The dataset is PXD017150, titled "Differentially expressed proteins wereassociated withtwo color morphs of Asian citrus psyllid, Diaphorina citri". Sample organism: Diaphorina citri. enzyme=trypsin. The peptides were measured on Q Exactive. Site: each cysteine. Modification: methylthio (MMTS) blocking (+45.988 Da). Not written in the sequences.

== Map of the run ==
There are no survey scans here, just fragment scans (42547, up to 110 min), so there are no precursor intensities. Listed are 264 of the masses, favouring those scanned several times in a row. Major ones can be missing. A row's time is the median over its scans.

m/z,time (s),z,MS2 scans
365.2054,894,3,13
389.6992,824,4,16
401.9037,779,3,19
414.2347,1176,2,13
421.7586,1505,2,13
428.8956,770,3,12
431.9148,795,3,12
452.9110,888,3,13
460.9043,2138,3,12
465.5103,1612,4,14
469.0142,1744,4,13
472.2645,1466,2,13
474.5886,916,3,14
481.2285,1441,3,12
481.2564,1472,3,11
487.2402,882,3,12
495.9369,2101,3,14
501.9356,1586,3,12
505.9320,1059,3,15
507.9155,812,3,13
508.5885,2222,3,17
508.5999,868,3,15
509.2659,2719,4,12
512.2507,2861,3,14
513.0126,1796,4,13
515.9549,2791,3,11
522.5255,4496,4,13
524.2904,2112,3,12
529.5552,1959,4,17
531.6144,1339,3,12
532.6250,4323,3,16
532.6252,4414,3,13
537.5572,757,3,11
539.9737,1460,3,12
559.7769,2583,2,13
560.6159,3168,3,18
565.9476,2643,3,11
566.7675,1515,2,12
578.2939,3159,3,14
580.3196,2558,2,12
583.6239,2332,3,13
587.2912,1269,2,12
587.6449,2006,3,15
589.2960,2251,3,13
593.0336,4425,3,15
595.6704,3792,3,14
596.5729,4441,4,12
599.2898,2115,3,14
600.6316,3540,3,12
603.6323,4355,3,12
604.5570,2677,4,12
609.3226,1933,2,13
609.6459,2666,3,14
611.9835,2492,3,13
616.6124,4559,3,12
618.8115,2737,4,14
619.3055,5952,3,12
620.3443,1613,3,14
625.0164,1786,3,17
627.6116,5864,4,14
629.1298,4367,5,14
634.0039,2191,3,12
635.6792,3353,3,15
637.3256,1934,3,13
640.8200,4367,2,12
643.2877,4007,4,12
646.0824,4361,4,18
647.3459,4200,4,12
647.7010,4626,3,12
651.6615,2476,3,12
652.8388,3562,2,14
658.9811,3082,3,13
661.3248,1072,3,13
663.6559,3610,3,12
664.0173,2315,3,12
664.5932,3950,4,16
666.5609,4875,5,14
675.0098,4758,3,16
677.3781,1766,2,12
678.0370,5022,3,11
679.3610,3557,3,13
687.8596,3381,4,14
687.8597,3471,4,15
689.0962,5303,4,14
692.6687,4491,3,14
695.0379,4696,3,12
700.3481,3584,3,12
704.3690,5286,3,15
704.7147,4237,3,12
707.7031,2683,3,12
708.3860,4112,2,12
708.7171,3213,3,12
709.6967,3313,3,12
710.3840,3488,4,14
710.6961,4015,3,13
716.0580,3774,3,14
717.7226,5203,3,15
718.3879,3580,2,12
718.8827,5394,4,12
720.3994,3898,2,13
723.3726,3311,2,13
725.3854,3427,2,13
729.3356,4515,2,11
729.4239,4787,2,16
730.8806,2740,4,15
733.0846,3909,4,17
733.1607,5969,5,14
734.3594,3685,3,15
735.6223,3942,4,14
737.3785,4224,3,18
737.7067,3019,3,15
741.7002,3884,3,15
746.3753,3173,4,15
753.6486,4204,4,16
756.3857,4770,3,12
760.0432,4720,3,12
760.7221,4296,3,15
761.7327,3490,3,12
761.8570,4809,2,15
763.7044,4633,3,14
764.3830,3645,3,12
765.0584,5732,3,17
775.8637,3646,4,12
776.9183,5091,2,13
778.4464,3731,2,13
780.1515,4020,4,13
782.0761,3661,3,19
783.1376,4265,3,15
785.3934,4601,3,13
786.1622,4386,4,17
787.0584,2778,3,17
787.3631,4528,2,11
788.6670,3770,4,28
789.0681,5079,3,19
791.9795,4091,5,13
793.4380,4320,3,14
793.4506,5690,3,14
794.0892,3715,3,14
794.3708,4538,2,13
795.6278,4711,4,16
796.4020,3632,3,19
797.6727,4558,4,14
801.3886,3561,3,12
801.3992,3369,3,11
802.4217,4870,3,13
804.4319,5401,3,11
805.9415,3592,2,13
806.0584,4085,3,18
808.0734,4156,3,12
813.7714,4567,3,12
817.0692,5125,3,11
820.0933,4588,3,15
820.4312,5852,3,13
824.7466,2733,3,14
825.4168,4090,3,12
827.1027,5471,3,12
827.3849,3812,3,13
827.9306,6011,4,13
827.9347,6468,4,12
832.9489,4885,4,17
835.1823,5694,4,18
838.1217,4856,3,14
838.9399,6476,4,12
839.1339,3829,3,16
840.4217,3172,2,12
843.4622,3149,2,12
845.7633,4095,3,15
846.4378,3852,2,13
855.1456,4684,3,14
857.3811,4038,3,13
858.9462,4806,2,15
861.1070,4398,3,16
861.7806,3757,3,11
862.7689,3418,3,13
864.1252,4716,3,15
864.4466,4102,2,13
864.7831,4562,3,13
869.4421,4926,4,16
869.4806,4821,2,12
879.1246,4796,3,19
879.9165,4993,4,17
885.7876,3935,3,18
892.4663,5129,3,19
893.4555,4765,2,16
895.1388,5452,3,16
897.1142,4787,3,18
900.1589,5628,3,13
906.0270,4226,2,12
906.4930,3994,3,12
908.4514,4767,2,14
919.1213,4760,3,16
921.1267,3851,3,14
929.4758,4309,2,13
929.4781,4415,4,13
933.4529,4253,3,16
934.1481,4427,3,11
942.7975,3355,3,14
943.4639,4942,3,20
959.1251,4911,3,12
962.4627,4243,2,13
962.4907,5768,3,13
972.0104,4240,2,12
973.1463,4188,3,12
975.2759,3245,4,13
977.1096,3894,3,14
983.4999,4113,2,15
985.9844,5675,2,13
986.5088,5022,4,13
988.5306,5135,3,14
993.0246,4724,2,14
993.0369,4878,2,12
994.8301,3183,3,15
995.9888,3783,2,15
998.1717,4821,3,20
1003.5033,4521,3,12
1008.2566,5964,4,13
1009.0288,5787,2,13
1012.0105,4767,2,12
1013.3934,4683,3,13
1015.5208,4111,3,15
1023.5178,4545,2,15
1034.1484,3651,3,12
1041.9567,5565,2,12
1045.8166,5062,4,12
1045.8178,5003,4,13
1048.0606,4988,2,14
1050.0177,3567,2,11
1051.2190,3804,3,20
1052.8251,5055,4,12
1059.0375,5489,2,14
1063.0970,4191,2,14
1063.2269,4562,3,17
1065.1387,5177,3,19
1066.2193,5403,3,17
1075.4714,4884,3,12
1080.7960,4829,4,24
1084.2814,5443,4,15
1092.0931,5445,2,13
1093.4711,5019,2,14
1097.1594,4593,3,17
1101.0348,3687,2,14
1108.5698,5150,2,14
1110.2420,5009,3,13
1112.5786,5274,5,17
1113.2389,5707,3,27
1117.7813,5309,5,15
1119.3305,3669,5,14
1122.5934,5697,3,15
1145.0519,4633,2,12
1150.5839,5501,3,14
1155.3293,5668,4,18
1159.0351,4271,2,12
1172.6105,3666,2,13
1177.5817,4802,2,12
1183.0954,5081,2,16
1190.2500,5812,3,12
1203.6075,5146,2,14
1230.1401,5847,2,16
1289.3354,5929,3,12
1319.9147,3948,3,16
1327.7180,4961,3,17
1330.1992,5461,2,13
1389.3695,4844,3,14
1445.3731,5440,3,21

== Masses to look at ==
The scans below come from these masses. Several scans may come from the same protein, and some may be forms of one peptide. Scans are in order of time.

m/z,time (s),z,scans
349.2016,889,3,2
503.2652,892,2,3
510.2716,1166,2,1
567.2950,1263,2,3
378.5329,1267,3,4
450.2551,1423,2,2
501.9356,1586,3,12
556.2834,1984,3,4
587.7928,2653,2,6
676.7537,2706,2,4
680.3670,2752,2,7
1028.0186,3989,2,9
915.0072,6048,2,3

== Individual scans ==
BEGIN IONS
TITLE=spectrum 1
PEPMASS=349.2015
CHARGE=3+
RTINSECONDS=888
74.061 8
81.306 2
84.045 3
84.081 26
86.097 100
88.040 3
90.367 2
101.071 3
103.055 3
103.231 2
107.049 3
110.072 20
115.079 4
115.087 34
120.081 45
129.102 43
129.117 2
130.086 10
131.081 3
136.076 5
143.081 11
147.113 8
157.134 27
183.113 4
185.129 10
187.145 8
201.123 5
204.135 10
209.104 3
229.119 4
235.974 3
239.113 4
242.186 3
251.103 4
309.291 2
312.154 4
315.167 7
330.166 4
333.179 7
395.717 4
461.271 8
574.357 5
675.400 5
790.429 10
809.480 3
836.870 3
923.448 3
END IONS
Assigned peaks: y1^2+ at 74.061; immonium E-H2O at 84.045; immonium K-NH3 at 84.081; immonium L/I at 86.097; immonium D at 88.040; a2 at 115.087; y1-H2O at 129.102; y1-NH3 at 130.086; b2 at 143.081; y1 at 147.113; AL-CO internal at 157.134; AL internal at 185.129; LD-CO internal at 201.123; y2 at 204.135; LD internal at 229.119; IK internal at 242.186; LDT-H2O internal at 312.154; y3-H2O at 315.167; LDT internal at 330.166; y3 at 333.179; y7^2+ at 395.717; y4 at 461.271; y5 at 574.357; y6 at 675.400; y7 at 790.429
Likeliest peptide: AALDTIKEGK
Match confidence: confident, 99%
From: Isocitrate dehydrogenase [NAD] subunit, mitochondrial (LOC103515694, A0A1S3DCF1)

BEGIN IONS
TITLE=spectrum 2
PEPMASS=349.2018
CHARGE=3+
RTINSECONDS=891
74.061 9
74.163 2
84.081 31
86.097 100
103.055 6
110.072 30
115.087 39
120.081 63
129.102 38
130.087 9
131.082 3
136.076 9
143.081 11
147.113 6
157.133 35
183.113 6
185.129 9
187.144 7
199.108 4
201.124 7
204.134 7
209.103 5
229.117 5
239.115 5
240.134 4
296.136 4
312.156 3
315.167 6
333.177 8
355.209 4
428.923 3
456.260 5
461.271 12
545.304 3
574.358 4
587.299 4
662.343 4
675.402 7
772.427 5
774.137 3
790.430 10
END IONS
Same precursor as scan 1 and at about the same time. Recurring here: that scan's y1, y1^2+, y2, y3, y4, y5, y6 and y7.
Assigned peaks: y1^2+ at 74.061; immonium K-NH3 at 84.081; immonium L/I at 86.097; a2 at 115.087; y1-H2O at 129.102; y1-NH3 at 130.087; b2 at 143.081; y1 at 147.113; AL-CO internal at 157.133; AL internal at 185.129; LD-CO internal at 201.124; y2 at 204.134; LD internal at 229.117; y3-H2O at 315.167; y3 at 333.177; y4 at 461.271; y5 at 574.358; y6 at 675.402; y7-H2O at 772.427; y7 at 790.430
Likeliest peptide: AALDTIKEGK
Match confidence: confident, 99%
From: Isocitrate dehydrogenase [NAD] subunit, mitochondrial (LOC103515694, A0A1S3DCF1)

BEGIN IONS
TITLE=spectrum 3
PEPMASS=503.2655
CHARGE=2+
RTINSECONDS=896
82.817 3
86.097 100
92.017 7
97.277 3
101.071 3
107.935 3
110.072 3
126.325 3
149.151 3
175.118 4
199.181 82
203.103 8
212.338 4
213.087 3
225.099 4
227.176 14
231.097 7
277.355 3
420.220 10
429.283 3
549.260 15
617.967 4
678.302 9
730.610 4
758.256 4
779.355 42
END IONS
Assigned peaks: immonium L/I at 86.097; y1 at 175.118; a2 at 199.181; TE-CO internal at 203.103; TE-H2O internal at 213.087; b2 at 227.176; TE internal at 231.097; y4 at 420.220; y5 at 549.260; y6 at 678.302; y7 at 779.355
Likeliest peptide: LITEEASSR
Match confidence: confident, 99%
From: Isocitrate dehydrogenase [NAD] subunit, mitochondrial (LOC103515694, A0A1S3DCF1)

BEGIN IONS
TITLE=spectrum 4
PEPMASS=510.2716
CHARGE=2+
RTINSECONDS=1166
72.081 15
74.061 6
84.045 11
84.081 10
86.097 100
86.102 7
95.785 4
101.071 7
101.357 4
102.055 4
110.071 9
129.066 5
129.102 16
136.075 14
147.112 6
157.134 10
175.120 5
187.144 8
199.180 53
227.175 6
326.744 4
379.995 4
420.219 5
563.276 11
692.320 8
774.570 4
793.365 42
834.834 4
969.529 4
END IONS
Against scan 3, the neutral mass is about 14.01 Da heavier. Shared peaks include that scan's b2, y1 and y4. Moved by the same mass: that scan's y5 to 563.276, y6 to 692.320, y7 to 793.365.
Assigned peaks: immonium T at 74.061; immonium E-H2O at 84.045; immonium L/I at 86.097; immonium E at 102.055; y1 at 175.120; a2 at 199.180; b2 at 227.175; y4 at 420.219; y5 at 563.276; y6 at 692.320; y7 at 793.365
Likeliest peptide: LITEE(+14.02)ASSR
Match confidence: probable, 90%
From: Isocitrate dehydrogenase [NAD] subunit, mitochondrial (LOC103515694, A0A1S3DCF1)

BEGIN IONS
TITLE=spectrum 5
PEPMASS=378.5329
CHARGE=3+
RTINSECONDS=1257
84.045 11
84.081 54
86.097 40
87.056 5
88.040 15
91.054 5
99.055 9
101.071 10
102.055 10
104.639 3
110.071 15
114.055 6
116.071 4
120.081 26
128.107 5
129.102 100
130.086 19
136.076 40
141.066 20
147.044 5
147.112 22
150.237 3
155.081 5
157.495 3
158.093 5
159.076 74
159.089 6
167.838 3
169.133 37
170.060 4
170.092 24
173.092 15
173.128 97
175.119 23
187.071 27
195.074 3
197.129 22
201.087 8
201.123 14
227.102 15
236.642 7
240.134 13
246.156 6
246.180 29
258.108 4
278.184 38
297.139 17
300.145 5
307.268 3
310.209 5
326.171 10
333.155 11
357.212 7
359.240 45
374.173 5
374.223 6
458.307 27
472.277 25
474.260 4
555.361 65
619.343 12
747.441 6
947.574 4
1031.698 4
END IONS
Assigned peaks: immonium E-H2O at 84.045; immonium K-NH3 at 84.081; a1 at 88.040; immonium E at 102.055; immonium F at 120.081; y1-H2O at 129.102; y1-NH3 at 130.086; y1 at 147.112; a2 at 159.076; b2 at 187.071; y4^2+ at 236.642; y2 at 246.180; b3 at 258.108; PEV internal at 326.171; y3-H2O at 357.212; FPE internal at 374.173; y6^2+ at 374.223; y4 at 472.277; y8^2+ at 474.260; y5 at 619.343; y6 at 747.441
Likeliest peptide: DAAEKFPEVK
Match confidence: confident, 99%
From: Isocitrate dehydrogenase [NAD] subunit, mitochondrial (LOC103515694, A0A1S3DCF1)

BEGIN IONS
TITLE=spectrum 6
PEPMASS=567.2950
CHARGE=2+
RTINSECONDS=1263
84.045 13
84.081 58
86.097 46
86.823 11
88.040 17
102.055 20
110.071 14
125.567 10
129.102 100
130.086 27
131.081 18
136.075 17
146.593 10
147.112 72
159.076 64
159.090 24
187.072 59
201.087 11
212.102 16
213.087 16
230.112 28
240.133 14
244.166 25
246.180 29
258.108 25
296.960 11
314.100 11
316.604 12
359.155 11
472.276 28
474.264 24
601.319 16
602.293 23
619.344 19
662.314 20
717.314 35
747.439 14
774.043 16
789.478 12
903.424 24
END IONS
The same neutral mass as scan 5, at another charge and at about the same time. The peaks in common include scan 5's b2, b3, y1, y2, y4, y5, y6 and y8^2+.
Assigned peaks: immonium E-H2O at 84.045; immonium K-NH3 at 84.081; a1 at 88.040; immonium E at 102.055; y1-H2O at 129.102; y1-NH3 at 130.086; y1 at 147.112; a2 at 159.076; b2 at 187.072; AE internal at 201.087; a3 at 230.112; y2 at 246.180; b3 at 258.108; y4 at 472.276; y8^2+ at 474.264; y5 at 619.344; b6 at 662.314; y6 at 747.439
Likeliest peptide: DAAEKFPEVK
Match confidence: confident, 99%
From: Isocitrate dehydrogenase [NAD] subunit, mitochondrial (LOC103515694, A0A1S3DCF1)

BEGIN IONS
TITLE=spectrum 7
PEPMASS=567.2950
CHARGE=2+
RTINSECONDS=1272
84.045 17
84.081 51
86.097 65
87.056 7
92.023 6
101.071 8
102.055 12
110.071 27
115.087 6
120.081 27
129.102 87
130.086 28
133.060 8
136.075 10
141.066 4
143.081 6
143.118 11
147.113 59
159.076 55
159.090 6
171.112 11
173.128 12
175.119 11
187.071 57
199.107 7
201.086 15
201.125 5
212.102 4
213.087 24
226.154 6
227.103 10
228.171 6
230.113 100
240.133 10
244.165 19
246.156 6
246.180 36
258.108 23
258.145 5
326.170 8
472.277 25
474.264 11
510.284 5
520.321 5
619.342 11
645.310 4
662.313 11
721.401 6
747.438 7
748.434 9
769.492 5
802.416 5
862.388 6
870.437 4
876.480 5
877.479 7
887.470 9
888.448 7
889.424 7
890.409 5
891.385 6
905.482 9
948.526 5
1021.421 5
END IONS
The same precursor as scan 6 and at about the same time. The peaks in common include that scan's b3, b6, y1, y2, y4, y5, y6 and y8^2+.
Assigned peaks: immonium E-H2O at 84.045; immonium K-NH3 at 84.081; immonium E at 102.055; AA-CO internal at 115.087; immonium F at 120.081; y1-H2O at 129.102; y1-NH3 at 130.086; AA internal at 143.081; y1 at 147.113; a2 at 159.076; b2 at 187.071; PE-CO internal at 199.107; AE internal at 201.086; PE internal at 227.103; y2-H2O at 228.171; a3 at 230.113; EK-H2O internal at 240.133; y2 at 246.180; b3 at 258.108; EK internal at 258.145; PEV internal at 326.170; y4 at 472.277; y8^2+ at 474.264; y5 at 619.342; b6 at 662.313; y6 at 747.438; y7 at 876.480
Likeliest peptide: DAAEKFPEVK
Match confidence: confident, 99%
From: Isocitrate dehydrogenase [NAD] subunit, mitochondrial (LOC103515694, A0A1S3DCF1)

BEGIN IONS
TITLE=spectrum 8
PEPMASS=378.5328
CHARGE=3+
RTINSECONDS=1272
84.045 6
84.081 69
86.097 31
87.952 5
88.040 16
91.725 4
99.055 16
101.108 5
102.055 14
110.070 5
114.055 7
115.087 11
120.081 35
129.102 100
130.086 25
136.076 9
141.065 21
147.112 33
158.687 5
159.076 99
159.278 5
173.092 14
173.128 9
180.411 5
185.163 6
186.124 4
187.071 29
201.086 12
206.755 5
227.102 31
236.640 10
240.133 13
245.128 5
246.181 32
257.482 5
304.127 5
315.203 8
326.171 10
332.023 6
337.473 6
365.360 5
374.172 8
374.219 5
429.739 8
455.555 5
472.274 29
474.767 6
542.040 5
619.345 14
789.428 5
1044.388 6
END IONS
The same precursor as scan 5 and at about the same time. The peaks in common include scan 5's b2, y1, y2, y4, y4^2+, y5 and y6^2+.
Assigned peaks: immonium E-H2O at 84.045; immonium K-NH3 at 84.081; a1 at 88.040; immonium K at 101.108; immonium E at 102.055; immonium F at 120.081; y1-H2O at 129.102; y1-NH3 at 130.086; y1 at 147.112; a2 at 159.076; AE-CO internal at 173.092; b2 at 187.071; AE internal at 201.086; PE internal at 227.102; y4^2+ at 236.640; FP internal at 245.128; y2 at 246.181; PEV internal at 326.171; FPE internal at 374.172; y6^2+ at 374.219; y7-H2O^2+ at 429.739; y4 at 472.274; y5 at 619.345
Likeliest peptide: DAAEKFPEVK
Match confidence: confident, 99%
From: Isocitrate dehydrogenase [NAD] subunit, mitochondrial (LOC103515694, A0A1S3DCF1)

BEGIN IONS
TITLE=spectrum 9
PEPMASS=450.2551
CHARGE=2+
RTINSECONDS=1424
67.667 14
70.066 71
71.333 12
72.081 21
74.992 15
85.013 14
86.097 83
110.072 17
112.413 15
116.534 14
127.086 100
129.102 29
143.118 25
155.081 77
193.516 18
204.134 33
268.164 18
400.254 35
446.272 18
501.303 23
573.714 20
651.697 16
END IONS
Assigned peaks: immonium P at 70.066; immonium V at 72.081; immonium L/I at 86.097; a2 at 127.086; y1-H2O at 129.102; b2 at 155.081; y2 at 204.134; b3 at 268.164; y4 at 400.254; y5 at 501.303
Likeliest peptide: GPLMTPVGK
Match confidence: confident, 99%
From: Isocitrate dehydrogenase [NAD] subunit, mitochondrial (LOC103515694, A0A1S3DCF1)

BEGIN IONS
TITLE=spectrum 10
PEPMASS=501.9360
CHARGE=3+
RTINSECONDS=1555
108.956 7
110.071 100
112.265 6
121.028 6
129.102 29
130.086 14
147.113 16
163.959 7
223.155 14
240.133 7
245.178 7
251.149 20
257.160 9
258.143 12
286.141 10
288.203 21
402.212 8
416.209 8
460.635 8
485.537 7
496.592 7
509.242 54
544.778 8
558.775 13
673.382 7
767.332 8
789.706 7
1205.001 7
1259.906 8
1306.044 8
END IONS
Assigned peaks: immonium H at 110.071; y1-H2O at 129.102; y1-NH3 at 130.086; y1 at 147.113; a2 at 223.155; b4^2+ at 240.133; b2 at 251.149; y2-H2O at 257.160; y2-NH3 at 258.143; ADV internal at 286.141; b7^2+ at 416.209; b9^2+ at 509.242; b10^2+ at 558.775; y6 at 673.382
Likeliest peptide: HLDLNTHADVIQK
Match confidence: confident, 99%
From: Isocitrate dehydrogenase [NAD] subunit, mitochondrial (LOC103515694, A0A1S3DCF1)

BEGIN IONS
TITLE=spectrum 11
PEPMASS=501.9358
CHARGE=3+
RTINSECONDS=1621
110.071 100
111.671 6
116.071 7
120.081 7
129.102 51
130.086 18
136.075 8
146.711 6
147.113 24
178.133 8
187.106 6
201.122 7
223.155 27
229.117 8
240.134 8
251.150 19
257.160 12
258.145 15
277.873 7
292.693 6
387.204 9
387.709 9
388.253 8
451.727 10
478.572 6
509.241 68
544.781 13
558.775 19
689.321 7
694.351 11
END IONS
Same precursor as scan 10. Recurring here: that scan's b2, b4^2+, b9^2+, b10^2+ and y1.
Assigned peaks: immonium H at 110.071; y1-H2O at 129.102; y1-NH3 at 130.086; y1 at 147.113; LD-CO internal at 201.122; a2 at 223.155; LD internal at 229.117; b4^2+ at 240.134; b2 at 251.150; y2-H2O at 257.160; y2-NH3 at 258.145; y3 at 388.253; b8^2+ at 451.727; b9^2+ at 509.241; b10^2+ at 558.775; b6 at 694.351
Likeliest peptide: HLDLNTHADVIQK
Match confidence: confident, 99%
From: Isocitrate dehydrogenase [NAD] subunit, mitochondrial (LOC103515694, A0A1S3DCF1)

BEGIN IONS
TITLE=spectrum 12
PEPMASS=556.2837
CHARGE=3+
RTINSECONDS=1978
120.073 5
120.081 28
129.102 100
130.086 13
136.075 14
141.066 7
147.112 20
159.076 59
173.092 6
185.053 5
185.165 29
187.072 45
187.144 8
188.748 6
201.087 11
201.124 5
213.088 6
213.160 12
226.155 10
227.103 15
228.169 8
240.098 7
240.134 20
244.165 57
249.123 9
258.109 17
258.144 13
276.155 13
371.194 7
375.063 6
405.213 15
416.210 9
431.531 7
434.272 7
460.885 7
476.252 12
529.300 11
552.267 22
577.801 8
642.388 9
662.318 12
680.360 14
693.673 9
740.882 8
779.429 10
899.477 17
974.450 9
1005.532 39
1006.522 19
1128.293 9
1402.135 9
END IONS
Relative to scan 5, the neutral mass is about 533.25 Da heavier. Shared peaks include scan 5's b2, b3 and y1. Moved by the same mass, divided by the ion's charge: scan 5's y2 to 779.429 (y6 here), y4 to 1005.532 (y8 here), y8^2+ to 740.882 (y12^2+ here).
Assigned peaks: immonium F at 120.081; y1-H2O at 129.102; y1-NH3 at 130.086; y1 at 147.112; a2 at 159.076; b2 at 187.072; b3-H2O at 240.098; b5-H2O^2+ at 249.123; b3 at 258.109; y2-H2O at 258.144; y2 at 276.155; EKF internal at 405.213; AEKF internal at 476.252; y4 at 552.267; b6 at 662.318; y5 at 680.360; y12^2+ at 740.882; y6 at 779.429; y8 at 1005.532
Likeliest peptide: DAAEKFPEVKFEEK
Match confidence: confident, 99%
From: Isocitrate dehydrogenase [NAD] subunit, mitochondrial (LOC103515694, A0A1S3DCF1)

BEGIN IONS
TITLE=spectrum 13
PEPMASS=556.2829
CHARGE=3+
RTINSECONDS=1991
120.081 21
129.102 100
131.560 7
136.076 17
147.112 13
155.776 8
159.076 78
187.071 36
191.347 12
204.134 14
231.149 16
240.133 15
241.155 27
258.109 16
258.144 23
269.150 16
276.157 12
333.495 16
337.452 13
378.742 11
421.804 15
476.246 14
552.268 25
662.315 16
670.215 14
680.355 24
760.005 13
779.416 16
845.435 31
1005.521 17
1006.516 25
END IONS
Same precursor as scan 12 and at about the same time. Recurring here: that scan's b3, b6, y1, y2, y4, y5, y6 and y8.
Assigned peaks: immonium F at 120.081; y1-H2O at 129.102; y1 at 147.112; a2 at 159.076; b2 at 187.071; b3 at 258.109; y2-H2O at 258.144; y2 at 276.157; AEKF internal at 476.246; y4 at 552.268; b6 at 662.315; y5 at 680.355; y6 at 779.416; y8 at 1005.521
Likeliest peptide: DAAEKFPEVKFEEK
Match confidence: confident, 99%
From: Isocitrate dehydrogenase [NAD] subunit, mitochondrial (LOC103515694, A0A1S3DCF1)

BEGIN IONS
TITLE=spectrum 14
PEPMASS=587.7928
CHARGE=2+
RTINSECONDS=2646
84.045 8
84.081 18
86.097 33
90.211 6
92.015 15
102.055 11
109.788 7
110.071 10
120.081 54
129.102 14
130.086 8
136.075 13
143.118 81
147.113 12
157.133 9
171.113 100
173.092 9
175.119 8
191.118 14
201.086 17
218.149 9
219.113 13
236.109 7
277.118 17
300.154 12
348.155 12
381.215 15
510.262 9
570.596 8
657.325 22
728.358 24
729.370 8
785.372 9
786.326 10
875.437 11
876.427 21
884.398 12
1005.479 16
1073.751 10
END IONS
Assigned peaks: immonium E-H2O at 84.045; immonium K-NH3 at 84.081; immonium E at 102.055; immonium F at 120.081; y1-H2O at 129.102; y1-NH3 at 130.086; immonium Y at 136.075; a2 at 143.118; y1 at 147.113; b2 at 171.113; AE-CO internal at 173.092; FA-CO internal at 191.118; AE internal at 201.086; y2 at 218.149; FA internal at 219.113; EF internal at 277.118; b3 at 300.154; AEF internal at 348.155; y3 at 381.215; y4 at 510.262; y5 at 657.325; y6 at 728.358; y7 at 875.437
Likeliest peptide: VAEFAFEYAK
Match confidence: confident, 99%
From: Isocitrate dehydrogenase [NAD] subunit, mitochondrial (LOC103515694, A0A1S3DCF1)

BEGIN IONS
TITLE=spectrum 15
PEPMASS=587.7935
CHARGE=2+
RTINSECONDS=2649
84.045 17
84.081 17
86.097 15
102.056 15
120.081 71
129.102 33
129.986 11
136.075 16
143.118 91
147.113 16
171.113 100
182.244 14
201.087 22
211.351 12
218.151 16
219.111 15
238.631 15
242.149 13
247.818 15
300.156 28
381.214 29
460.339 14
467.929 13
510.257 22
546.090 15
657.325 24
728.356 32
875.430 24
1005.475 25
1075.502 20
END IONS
Same precursor as scan 14 and at about the same time. Recurring here: scan 14's b3, y1, y2, y3, y4, y5, y6 and y7.
Assigned peaks: immonium E-H2O at 84.045; immonium K-NH3 at 84.081; immonium E at 102.056; immonium F at 120.081; y1-H2O at 129.102; immonium Y at 136.075; a2 at 143.118; y1 at 147.113; b2 at 171.113; AE internal at 201.087; y2 at 218.151; FA internal at 219.111; b3 at 300.156; y3 at 381.214; y4 at 510.257; y5 at 657.325; y6 at 728.356; y7 at 875.430; y9 at 1075.502
Likeliest peptide: VAEFAFEYAK
Match confidence: confident, 99%
From: Isocitrate dehydrogenase [NAD] subunit, mitochondrial (LOC103515694, A0A1S3DCF1)

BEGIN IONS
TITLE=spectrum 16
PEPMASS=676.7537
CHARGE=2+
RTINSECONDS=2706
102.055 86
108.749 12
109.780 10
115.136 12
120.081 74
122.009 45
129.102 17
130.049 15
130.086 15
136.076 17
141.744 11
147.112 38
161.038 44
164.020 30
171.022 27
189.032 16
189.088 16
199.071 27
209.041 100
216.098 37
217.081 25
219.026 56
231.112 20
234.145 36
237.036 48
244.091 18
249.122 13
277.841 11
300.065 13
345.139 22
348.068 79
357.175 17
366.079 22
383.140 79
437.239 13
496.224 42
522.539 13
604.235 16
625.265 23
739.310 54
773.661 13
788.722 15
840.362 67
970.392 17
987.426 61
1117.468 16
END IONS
Assigned peaks: immonium E at 102.055; immonium F at 120.081; a1 at 122.009; y1-H2O at 129.102; y1-NH3 at 130.086; y1 at 147.112; SE-CO internal at 189.088; SE-H2O internal at 199.071; a2 at 209.041; TN internal at 216.098; SE internal at 217.081; b2-H2O at 219.026; FT-H2O internal at 231.112; y2 at 234.145; b2 at 237.036; NE internal at 244.091; FT internal at 249.122; TNE internal at 345.139; b3-H2O at 348.068; NEI internal at 357.175; b3 at 366.079; y3 at 383.140; y4 at 496.224; y5 at 625.265; y6 at 739.310; y7 at 840.362; y8-NH3 at 970.392; y8 at 987.426
Likeliest peptide: CSEFTNEICSK
Match confidence: confident, 99%
From: Isocitrate dehydrogenase [NAD] subunit, mitochondrial (LOC103515694, A0A1S3DCF1)

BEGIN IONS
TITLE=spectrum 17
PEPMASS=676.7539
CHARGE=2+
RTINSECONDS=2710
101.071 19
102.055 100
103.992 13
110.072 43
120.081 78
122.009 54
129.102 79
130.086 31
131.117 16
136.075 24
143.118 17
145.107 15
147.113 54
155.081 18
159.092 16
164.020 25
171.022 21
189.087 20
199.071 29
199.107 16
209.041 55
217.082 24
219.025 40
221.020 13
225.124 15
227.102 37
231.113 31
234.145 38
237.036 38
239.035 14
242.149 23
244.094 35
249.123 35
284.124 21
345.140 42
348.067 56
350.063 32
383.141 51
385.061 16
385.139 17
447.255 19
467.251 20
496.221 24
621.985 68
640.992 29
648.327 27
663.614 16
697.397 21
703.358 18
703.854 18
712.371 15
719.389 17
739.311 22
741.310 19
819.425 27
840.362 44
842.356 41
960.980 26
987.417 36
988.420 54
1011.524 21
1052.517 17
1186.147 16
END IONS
Same precursor as scan 16 and at about the same time. The peaks in common include scan 16's b2, y1, y2, y3, y4, y6, y7 and y8.
Assigned peaks: immonium E at 102.055; immonium F at 120.081; a1 at 122.009; y1-H2O at 129.102; y1-NH3 at 130.086; y1 at 147.113; a2 at 209.041; b2-H2O at 219.025; y2 at 234.145; b2 at 237.036; TNE internal at 345.140; b3-H2O at 348.067; y3 at 383.141; y4 at 496.221; y6 at 739.311; y7 at 840.362; y8 at 987.417
Likeliest peptide: CSEFTNEICSK
Match confidence: confident, 99%
From: Isocitrate dehydrogenase [NAD] subunit, mitochondrial (LOC103515694, A0A1S3DCF1)

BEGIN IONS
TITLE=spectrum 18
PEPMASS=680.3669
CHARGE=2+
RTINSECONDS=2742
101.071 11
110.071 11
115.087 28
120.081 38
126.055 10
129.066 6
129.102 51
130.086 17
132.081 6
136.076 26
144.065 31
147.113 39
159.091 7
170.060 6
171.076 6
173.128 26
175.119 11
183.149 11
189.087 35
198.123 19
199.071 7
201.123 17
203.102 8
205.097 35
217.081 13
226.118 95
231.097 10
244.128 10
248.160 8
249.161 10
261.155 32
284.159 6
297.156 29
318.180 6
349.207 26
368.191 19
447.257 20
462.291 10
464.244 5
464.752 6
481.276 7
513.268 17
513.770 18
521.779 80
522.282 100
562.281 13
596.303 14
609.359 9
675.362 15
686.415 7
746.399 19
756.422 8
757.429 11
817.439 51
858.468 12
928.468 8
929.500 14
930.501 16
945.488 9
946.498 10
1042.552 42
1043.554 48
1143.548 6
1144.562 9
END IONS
Assigned peaks: immonium Q at 101.071; immonium F at 120.081; y1-H2O at 129.102; y1-NH3 at 130.086; y1 at 147.113; b2 at 205.097; y2-NH3 at 244.128; y2 at 261.155; PQA internal at 297.156; b3 at 318.180; PQAA internal at 368.191; y4 at 447.257; y9-H2O^2+ at 464.244; PQAAI internal at 481.276; y10-NH3^2+ at 513.268; y10-NH3^2+ 13C at 513.770; y10^2+ at 521.779; y10^2+ 13C at 522.282; y5 at 562.281; PQAAID internal at 596.303; y6 at 675.362; y7 at 746.399; y8 at 817.439; y9-NH3 at 928.468; y9 at 945.488; y9 13C at 946.498; y10 at 1042.552; y10 13C at 1043.554
Likeliest peptide: FGIPQAAIDSVNK
Match confidence: confident, 99%
From: Isocitrate dehydrogenase [NAD] subunit, mitochondrial (LOC103515694, A0A1S3DCF1)

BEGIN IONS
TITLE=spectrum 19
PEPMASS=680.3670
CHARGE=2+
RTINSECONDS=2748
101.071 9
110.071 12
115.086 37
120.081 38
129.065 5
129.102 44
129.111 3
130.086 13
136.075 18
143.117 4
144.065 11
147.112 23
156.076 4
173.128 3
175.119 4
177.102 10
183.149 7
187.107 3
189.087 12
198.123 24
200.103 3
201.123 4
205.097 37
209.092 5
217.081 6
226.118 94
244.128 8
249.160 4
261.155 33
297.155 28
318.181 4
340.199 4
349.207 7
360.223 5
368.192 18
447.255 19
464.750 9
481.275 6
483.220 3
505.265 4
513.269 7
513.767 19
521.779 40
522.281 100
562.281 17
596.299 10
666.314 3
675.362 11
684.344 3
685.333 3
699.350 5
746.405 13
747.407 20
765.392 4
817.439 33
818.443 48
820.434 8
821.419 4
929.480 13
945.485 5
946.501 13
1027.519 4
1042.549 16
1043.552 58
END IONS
The same precursor as scan 18 and at about the same time. Shared peaks include scan 18's y2, y4, y5, y6, y7, y8, y10 and y10^2+.
Assigned peaks: immonium Q at 101.071; immonium F at 120.081; y1-H2O at 129.102; y1-NH3 at 130.086; y1 at 147.112; a2 at 177.102; b2 at 205.097; y2-NH3 at 244.128; y2 at 261.155; PQA internal at 297.155; b3 at 318.181; y3 at 360.223; PQAA internal at 368.192; y4 at 447.255; PQAAI internal at 481.275; y10-NH3^2+ at 513.269; y10^2+ at 521.779; y5 at 562.281; PQAAID internal at 596.299; y6 at 675.362; y7 at 746.405; y8 at 817.439; y10 at 1042.549
Likeliest peptide: FGIPQAAIDSVNK
Match confidence: confident, 99%
From: Isocitrate dehydrogenase [NAD] subunit, mitochondrial (LOC103515694, A0A1S3DCF1)

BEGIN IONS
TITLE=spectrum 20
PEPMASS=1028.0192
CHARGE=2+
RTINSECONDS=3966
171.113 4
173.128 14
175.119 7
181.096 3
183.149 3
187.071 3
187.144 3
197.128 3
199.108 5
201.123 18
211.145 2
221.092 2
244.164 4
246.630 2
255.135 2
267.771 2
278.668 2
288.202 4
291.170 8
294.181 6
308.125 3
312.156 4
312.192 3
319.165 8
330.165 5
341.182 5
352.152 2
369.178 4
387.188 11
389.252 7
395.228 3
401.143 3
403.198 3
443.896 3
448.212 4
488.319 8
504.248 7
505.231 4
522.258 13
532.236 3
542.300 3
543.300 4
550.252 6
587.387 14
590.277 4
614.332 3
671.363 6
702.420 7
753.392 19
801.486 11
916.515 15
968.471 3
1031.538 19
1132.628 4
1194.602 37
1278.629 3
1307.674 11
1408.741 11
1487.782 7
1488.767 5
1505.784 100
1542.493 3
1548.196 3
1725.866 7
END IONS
Assigned peaks: PT-CO internal at 171.113; a2 at 173.128; y1 at 175.119; PT-H2O internal at 181.096; EG internal at 187.071; PT internal at 199.108; b2 at 201.123; GY internal at 221.092; y2 at 288.202; PTL-H2O internal at 294.181; b3-H2O at 312.156; PTL internal at 312.192; b3 at 330.165; b4-H2O at 369.178; b4 at 387.188; y3 at 389.252; y4 at 488.319; a5 at 522.258; b5-H2O at 532.236; b5 at 550.252; y5 at 587.387; y6 at 702.420; y13^2+ at 753.392; y7 at 801.486; y8 at 916.515; y9 at 1031.538; y10 at 1194.602; y11 at 1307.674; y12 at 1408.741; y13-H2O at 1487.782; y13-NH3 at 1488.767; y13 at 1505.784; y15 at 1725.866
Likeliest peptide: SLEGYPTLYDDVDVVTIR
Match confidence: confident, 99%
From: Isocitrate dehydrogenase [NAD] subunit, mitochondrial (LOC103515694, A0A1S3DCF1)

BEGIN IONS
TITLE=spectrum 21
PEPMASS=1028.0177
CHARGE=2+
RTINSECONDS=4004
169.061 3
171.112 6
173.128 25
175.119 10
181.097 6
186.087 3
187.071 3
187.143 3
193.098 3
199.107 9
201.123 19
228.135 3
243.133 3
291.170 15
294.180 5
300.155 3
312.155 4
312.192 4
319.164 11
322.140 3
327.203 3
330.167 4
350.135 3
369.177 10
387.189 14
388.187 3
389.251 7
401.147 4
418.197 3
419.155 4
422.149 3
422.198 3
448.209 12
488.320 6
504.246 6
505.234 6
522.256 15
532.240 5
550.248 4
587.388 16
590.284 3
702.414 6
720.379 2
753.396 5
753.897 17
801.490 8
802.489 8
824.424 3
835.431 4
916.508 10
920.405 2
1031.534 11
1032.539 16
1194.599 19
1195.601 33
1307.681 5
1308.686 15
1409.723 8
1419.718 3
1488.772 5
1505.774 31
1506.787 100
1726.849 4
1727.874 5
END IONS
Same precursor as scan 20. The peaks in common include scan 20's y6, y7, y8, y9, y10, y11, y13 and y13^2+.
Assigned peaks: a2 at 173.128; y1 at 175.119; b2 at 201.123; PTL-H2O internal at 294.180; LEG internal at 300.155; b3-H2O at 312.155; PTL internal at 312.192; b3 at 330.167; EGY internal at 350.135; b4-H2O at 369.177; b4 at 387.189; y3 at 389.251; y4 at 488.320; a5 at 522.256; b5-H2O at 532.240; b5 at 550.248; y5 at 587.388; PTLYD internal at 590.284; y6 at 702.414; y13^2+ at 753.396; y7 at 801.490; y7 13C at 802.489; y8 at 916.508; y9 at 1031.534; y10 at 1194.599; y11 at 1307.681; y13-NH3 at 1488.772; y13 at 1505.774
Likeliest peptide: SLEGYPTLYDDVDVVTIR
Match confidence: confident, 99%
From: Isocitrate dehydrogenase [NAD] subunit, mitochondrial (LOC103515694, A0A1S3DCF1)

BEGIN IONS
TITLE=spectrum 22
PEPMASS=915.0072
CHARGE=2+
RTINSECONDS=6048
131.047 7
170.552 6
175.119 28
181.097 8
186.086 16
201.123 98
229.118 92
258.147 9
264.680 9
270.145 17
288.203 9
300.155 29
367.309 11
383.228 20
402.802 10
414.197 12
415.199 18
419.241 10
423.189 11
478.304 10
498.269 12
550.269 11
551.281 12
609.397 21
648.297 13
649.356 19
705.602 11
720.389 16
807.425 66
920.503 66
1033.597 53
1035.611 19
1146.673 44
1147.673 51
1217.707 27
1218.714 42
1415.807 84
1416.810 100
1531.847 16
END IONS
Assigned peaks: y1 at 175.119; AN internal at 186.086; a2 at 201.123; b2 at 229.118; SAV internal at 258.147; PTA internal at 270.145; y2 at 288.203; b3 at 300.155; PTAL internal at 383.228; b4 at 414.197; y3 at 419.241; PTALLL internal at 609.397; y5 at 649.356; y6 at 720.389; y7 at 807.425; y8 at 920.503; y9 at 1033.597; y10 at 1146.673; y10 13C at 1147.673; y11 at 1217.707; y13 at 1415.807; y13 13C at 1416.810
Likeliest peptide: DLANPTALLLSAVMMLR
Match confidence: confident, 99%
From: Isocitrate dehydrogenase [NAD] subunit, mitochondrial (LOC103515694, A0A1S3DCF1)

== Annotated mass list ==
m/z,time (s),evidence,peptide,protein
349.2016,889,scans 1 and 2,AALDTIKEGK,"Isocitrate dehydrogenase [NAD] subunit, mitochondrial (A0A1S3DCF1)"
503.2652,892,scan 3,LITEEASSR,"Isocitrate dehydrogenase [NAD] subunit, mitochondrial (A0A1S3DCF1)"
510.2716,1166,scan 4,LITEE(+14.02)ASSR,"Isocitrate dehydrogenase [NAD] subunit, mitochondrial (A0A1S3DCF1)"
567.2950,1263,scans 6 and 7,DAAEKFPEVK,"Isocitrate dehydrogenase [NAD] subunit, mitochondrial (A0A1S3DCF1)"
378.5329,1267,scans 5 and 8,DAAEKFPEVK,"Isocitrate dehydrogenase [NAD] subunit, mitochondrial (A0A1S3DCF1)"
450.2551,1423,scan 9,GPLMTPVGK,"Isocitrate dehydrogenase [NAD] subunit, mitochondrial (A0A1S3DCF1)"
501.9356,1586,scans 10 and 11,HLDLNTHADVIQK,"Isocitrate dehydrogenase [NAD] subunit, mitochondrial (A0A1S3DCF1)"
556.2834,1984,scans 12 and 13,DAAEKFPEVKFEEK,"Isocitrate dehydrogenase [NAD] subunit, mitochondrial (A0A1S3DCF1)"
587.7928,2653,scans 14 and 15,VAEFAFEYAK,"Isocitrate dehydrogenase [NAD] subunit, mitochondrial (A0A1S3DCF1)"
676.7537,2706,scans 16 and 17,CSEFTNEICSK,"Isocitrate dehydrogenase [NAD] subunit, mitochondrial (A0A1S3DCF1)"
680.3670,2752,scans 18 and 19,FGIPQAAIDSVNK,"Isocitrate dehydrogenase [NAD] subunit, mitochondrial (A0A1S3DCF1)"
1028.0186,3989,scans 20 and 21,SLEGYPTLYDDVDVVTIR,"Isocitrate dehydrogenase [NAD] subunit, mitochondrial (A0A1S3DCF1)"
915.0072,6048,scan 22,DLANPTALLLSAVMMLR,"Isocitrate dehydrogenase [NAD] subunit, mitochondrial (A0A1S3DCF1)"

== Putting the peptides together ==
- Scans 1, 2, 3, 4, 5, 6, 7, 8, 9, 10, 11, 12, 13, 14, 15, 16, 17, 18, 19, 20, 21 and 22: 11 peptides of Isocitrate dehydrogenase [NAD] subunit, mitochondrial (LOC103515694, A0A1S3DCF1). These scans cover residues 26-38, 45-53, 77-94, 118-136, 165-178, 247-286 and 298-308 of its 312 residues.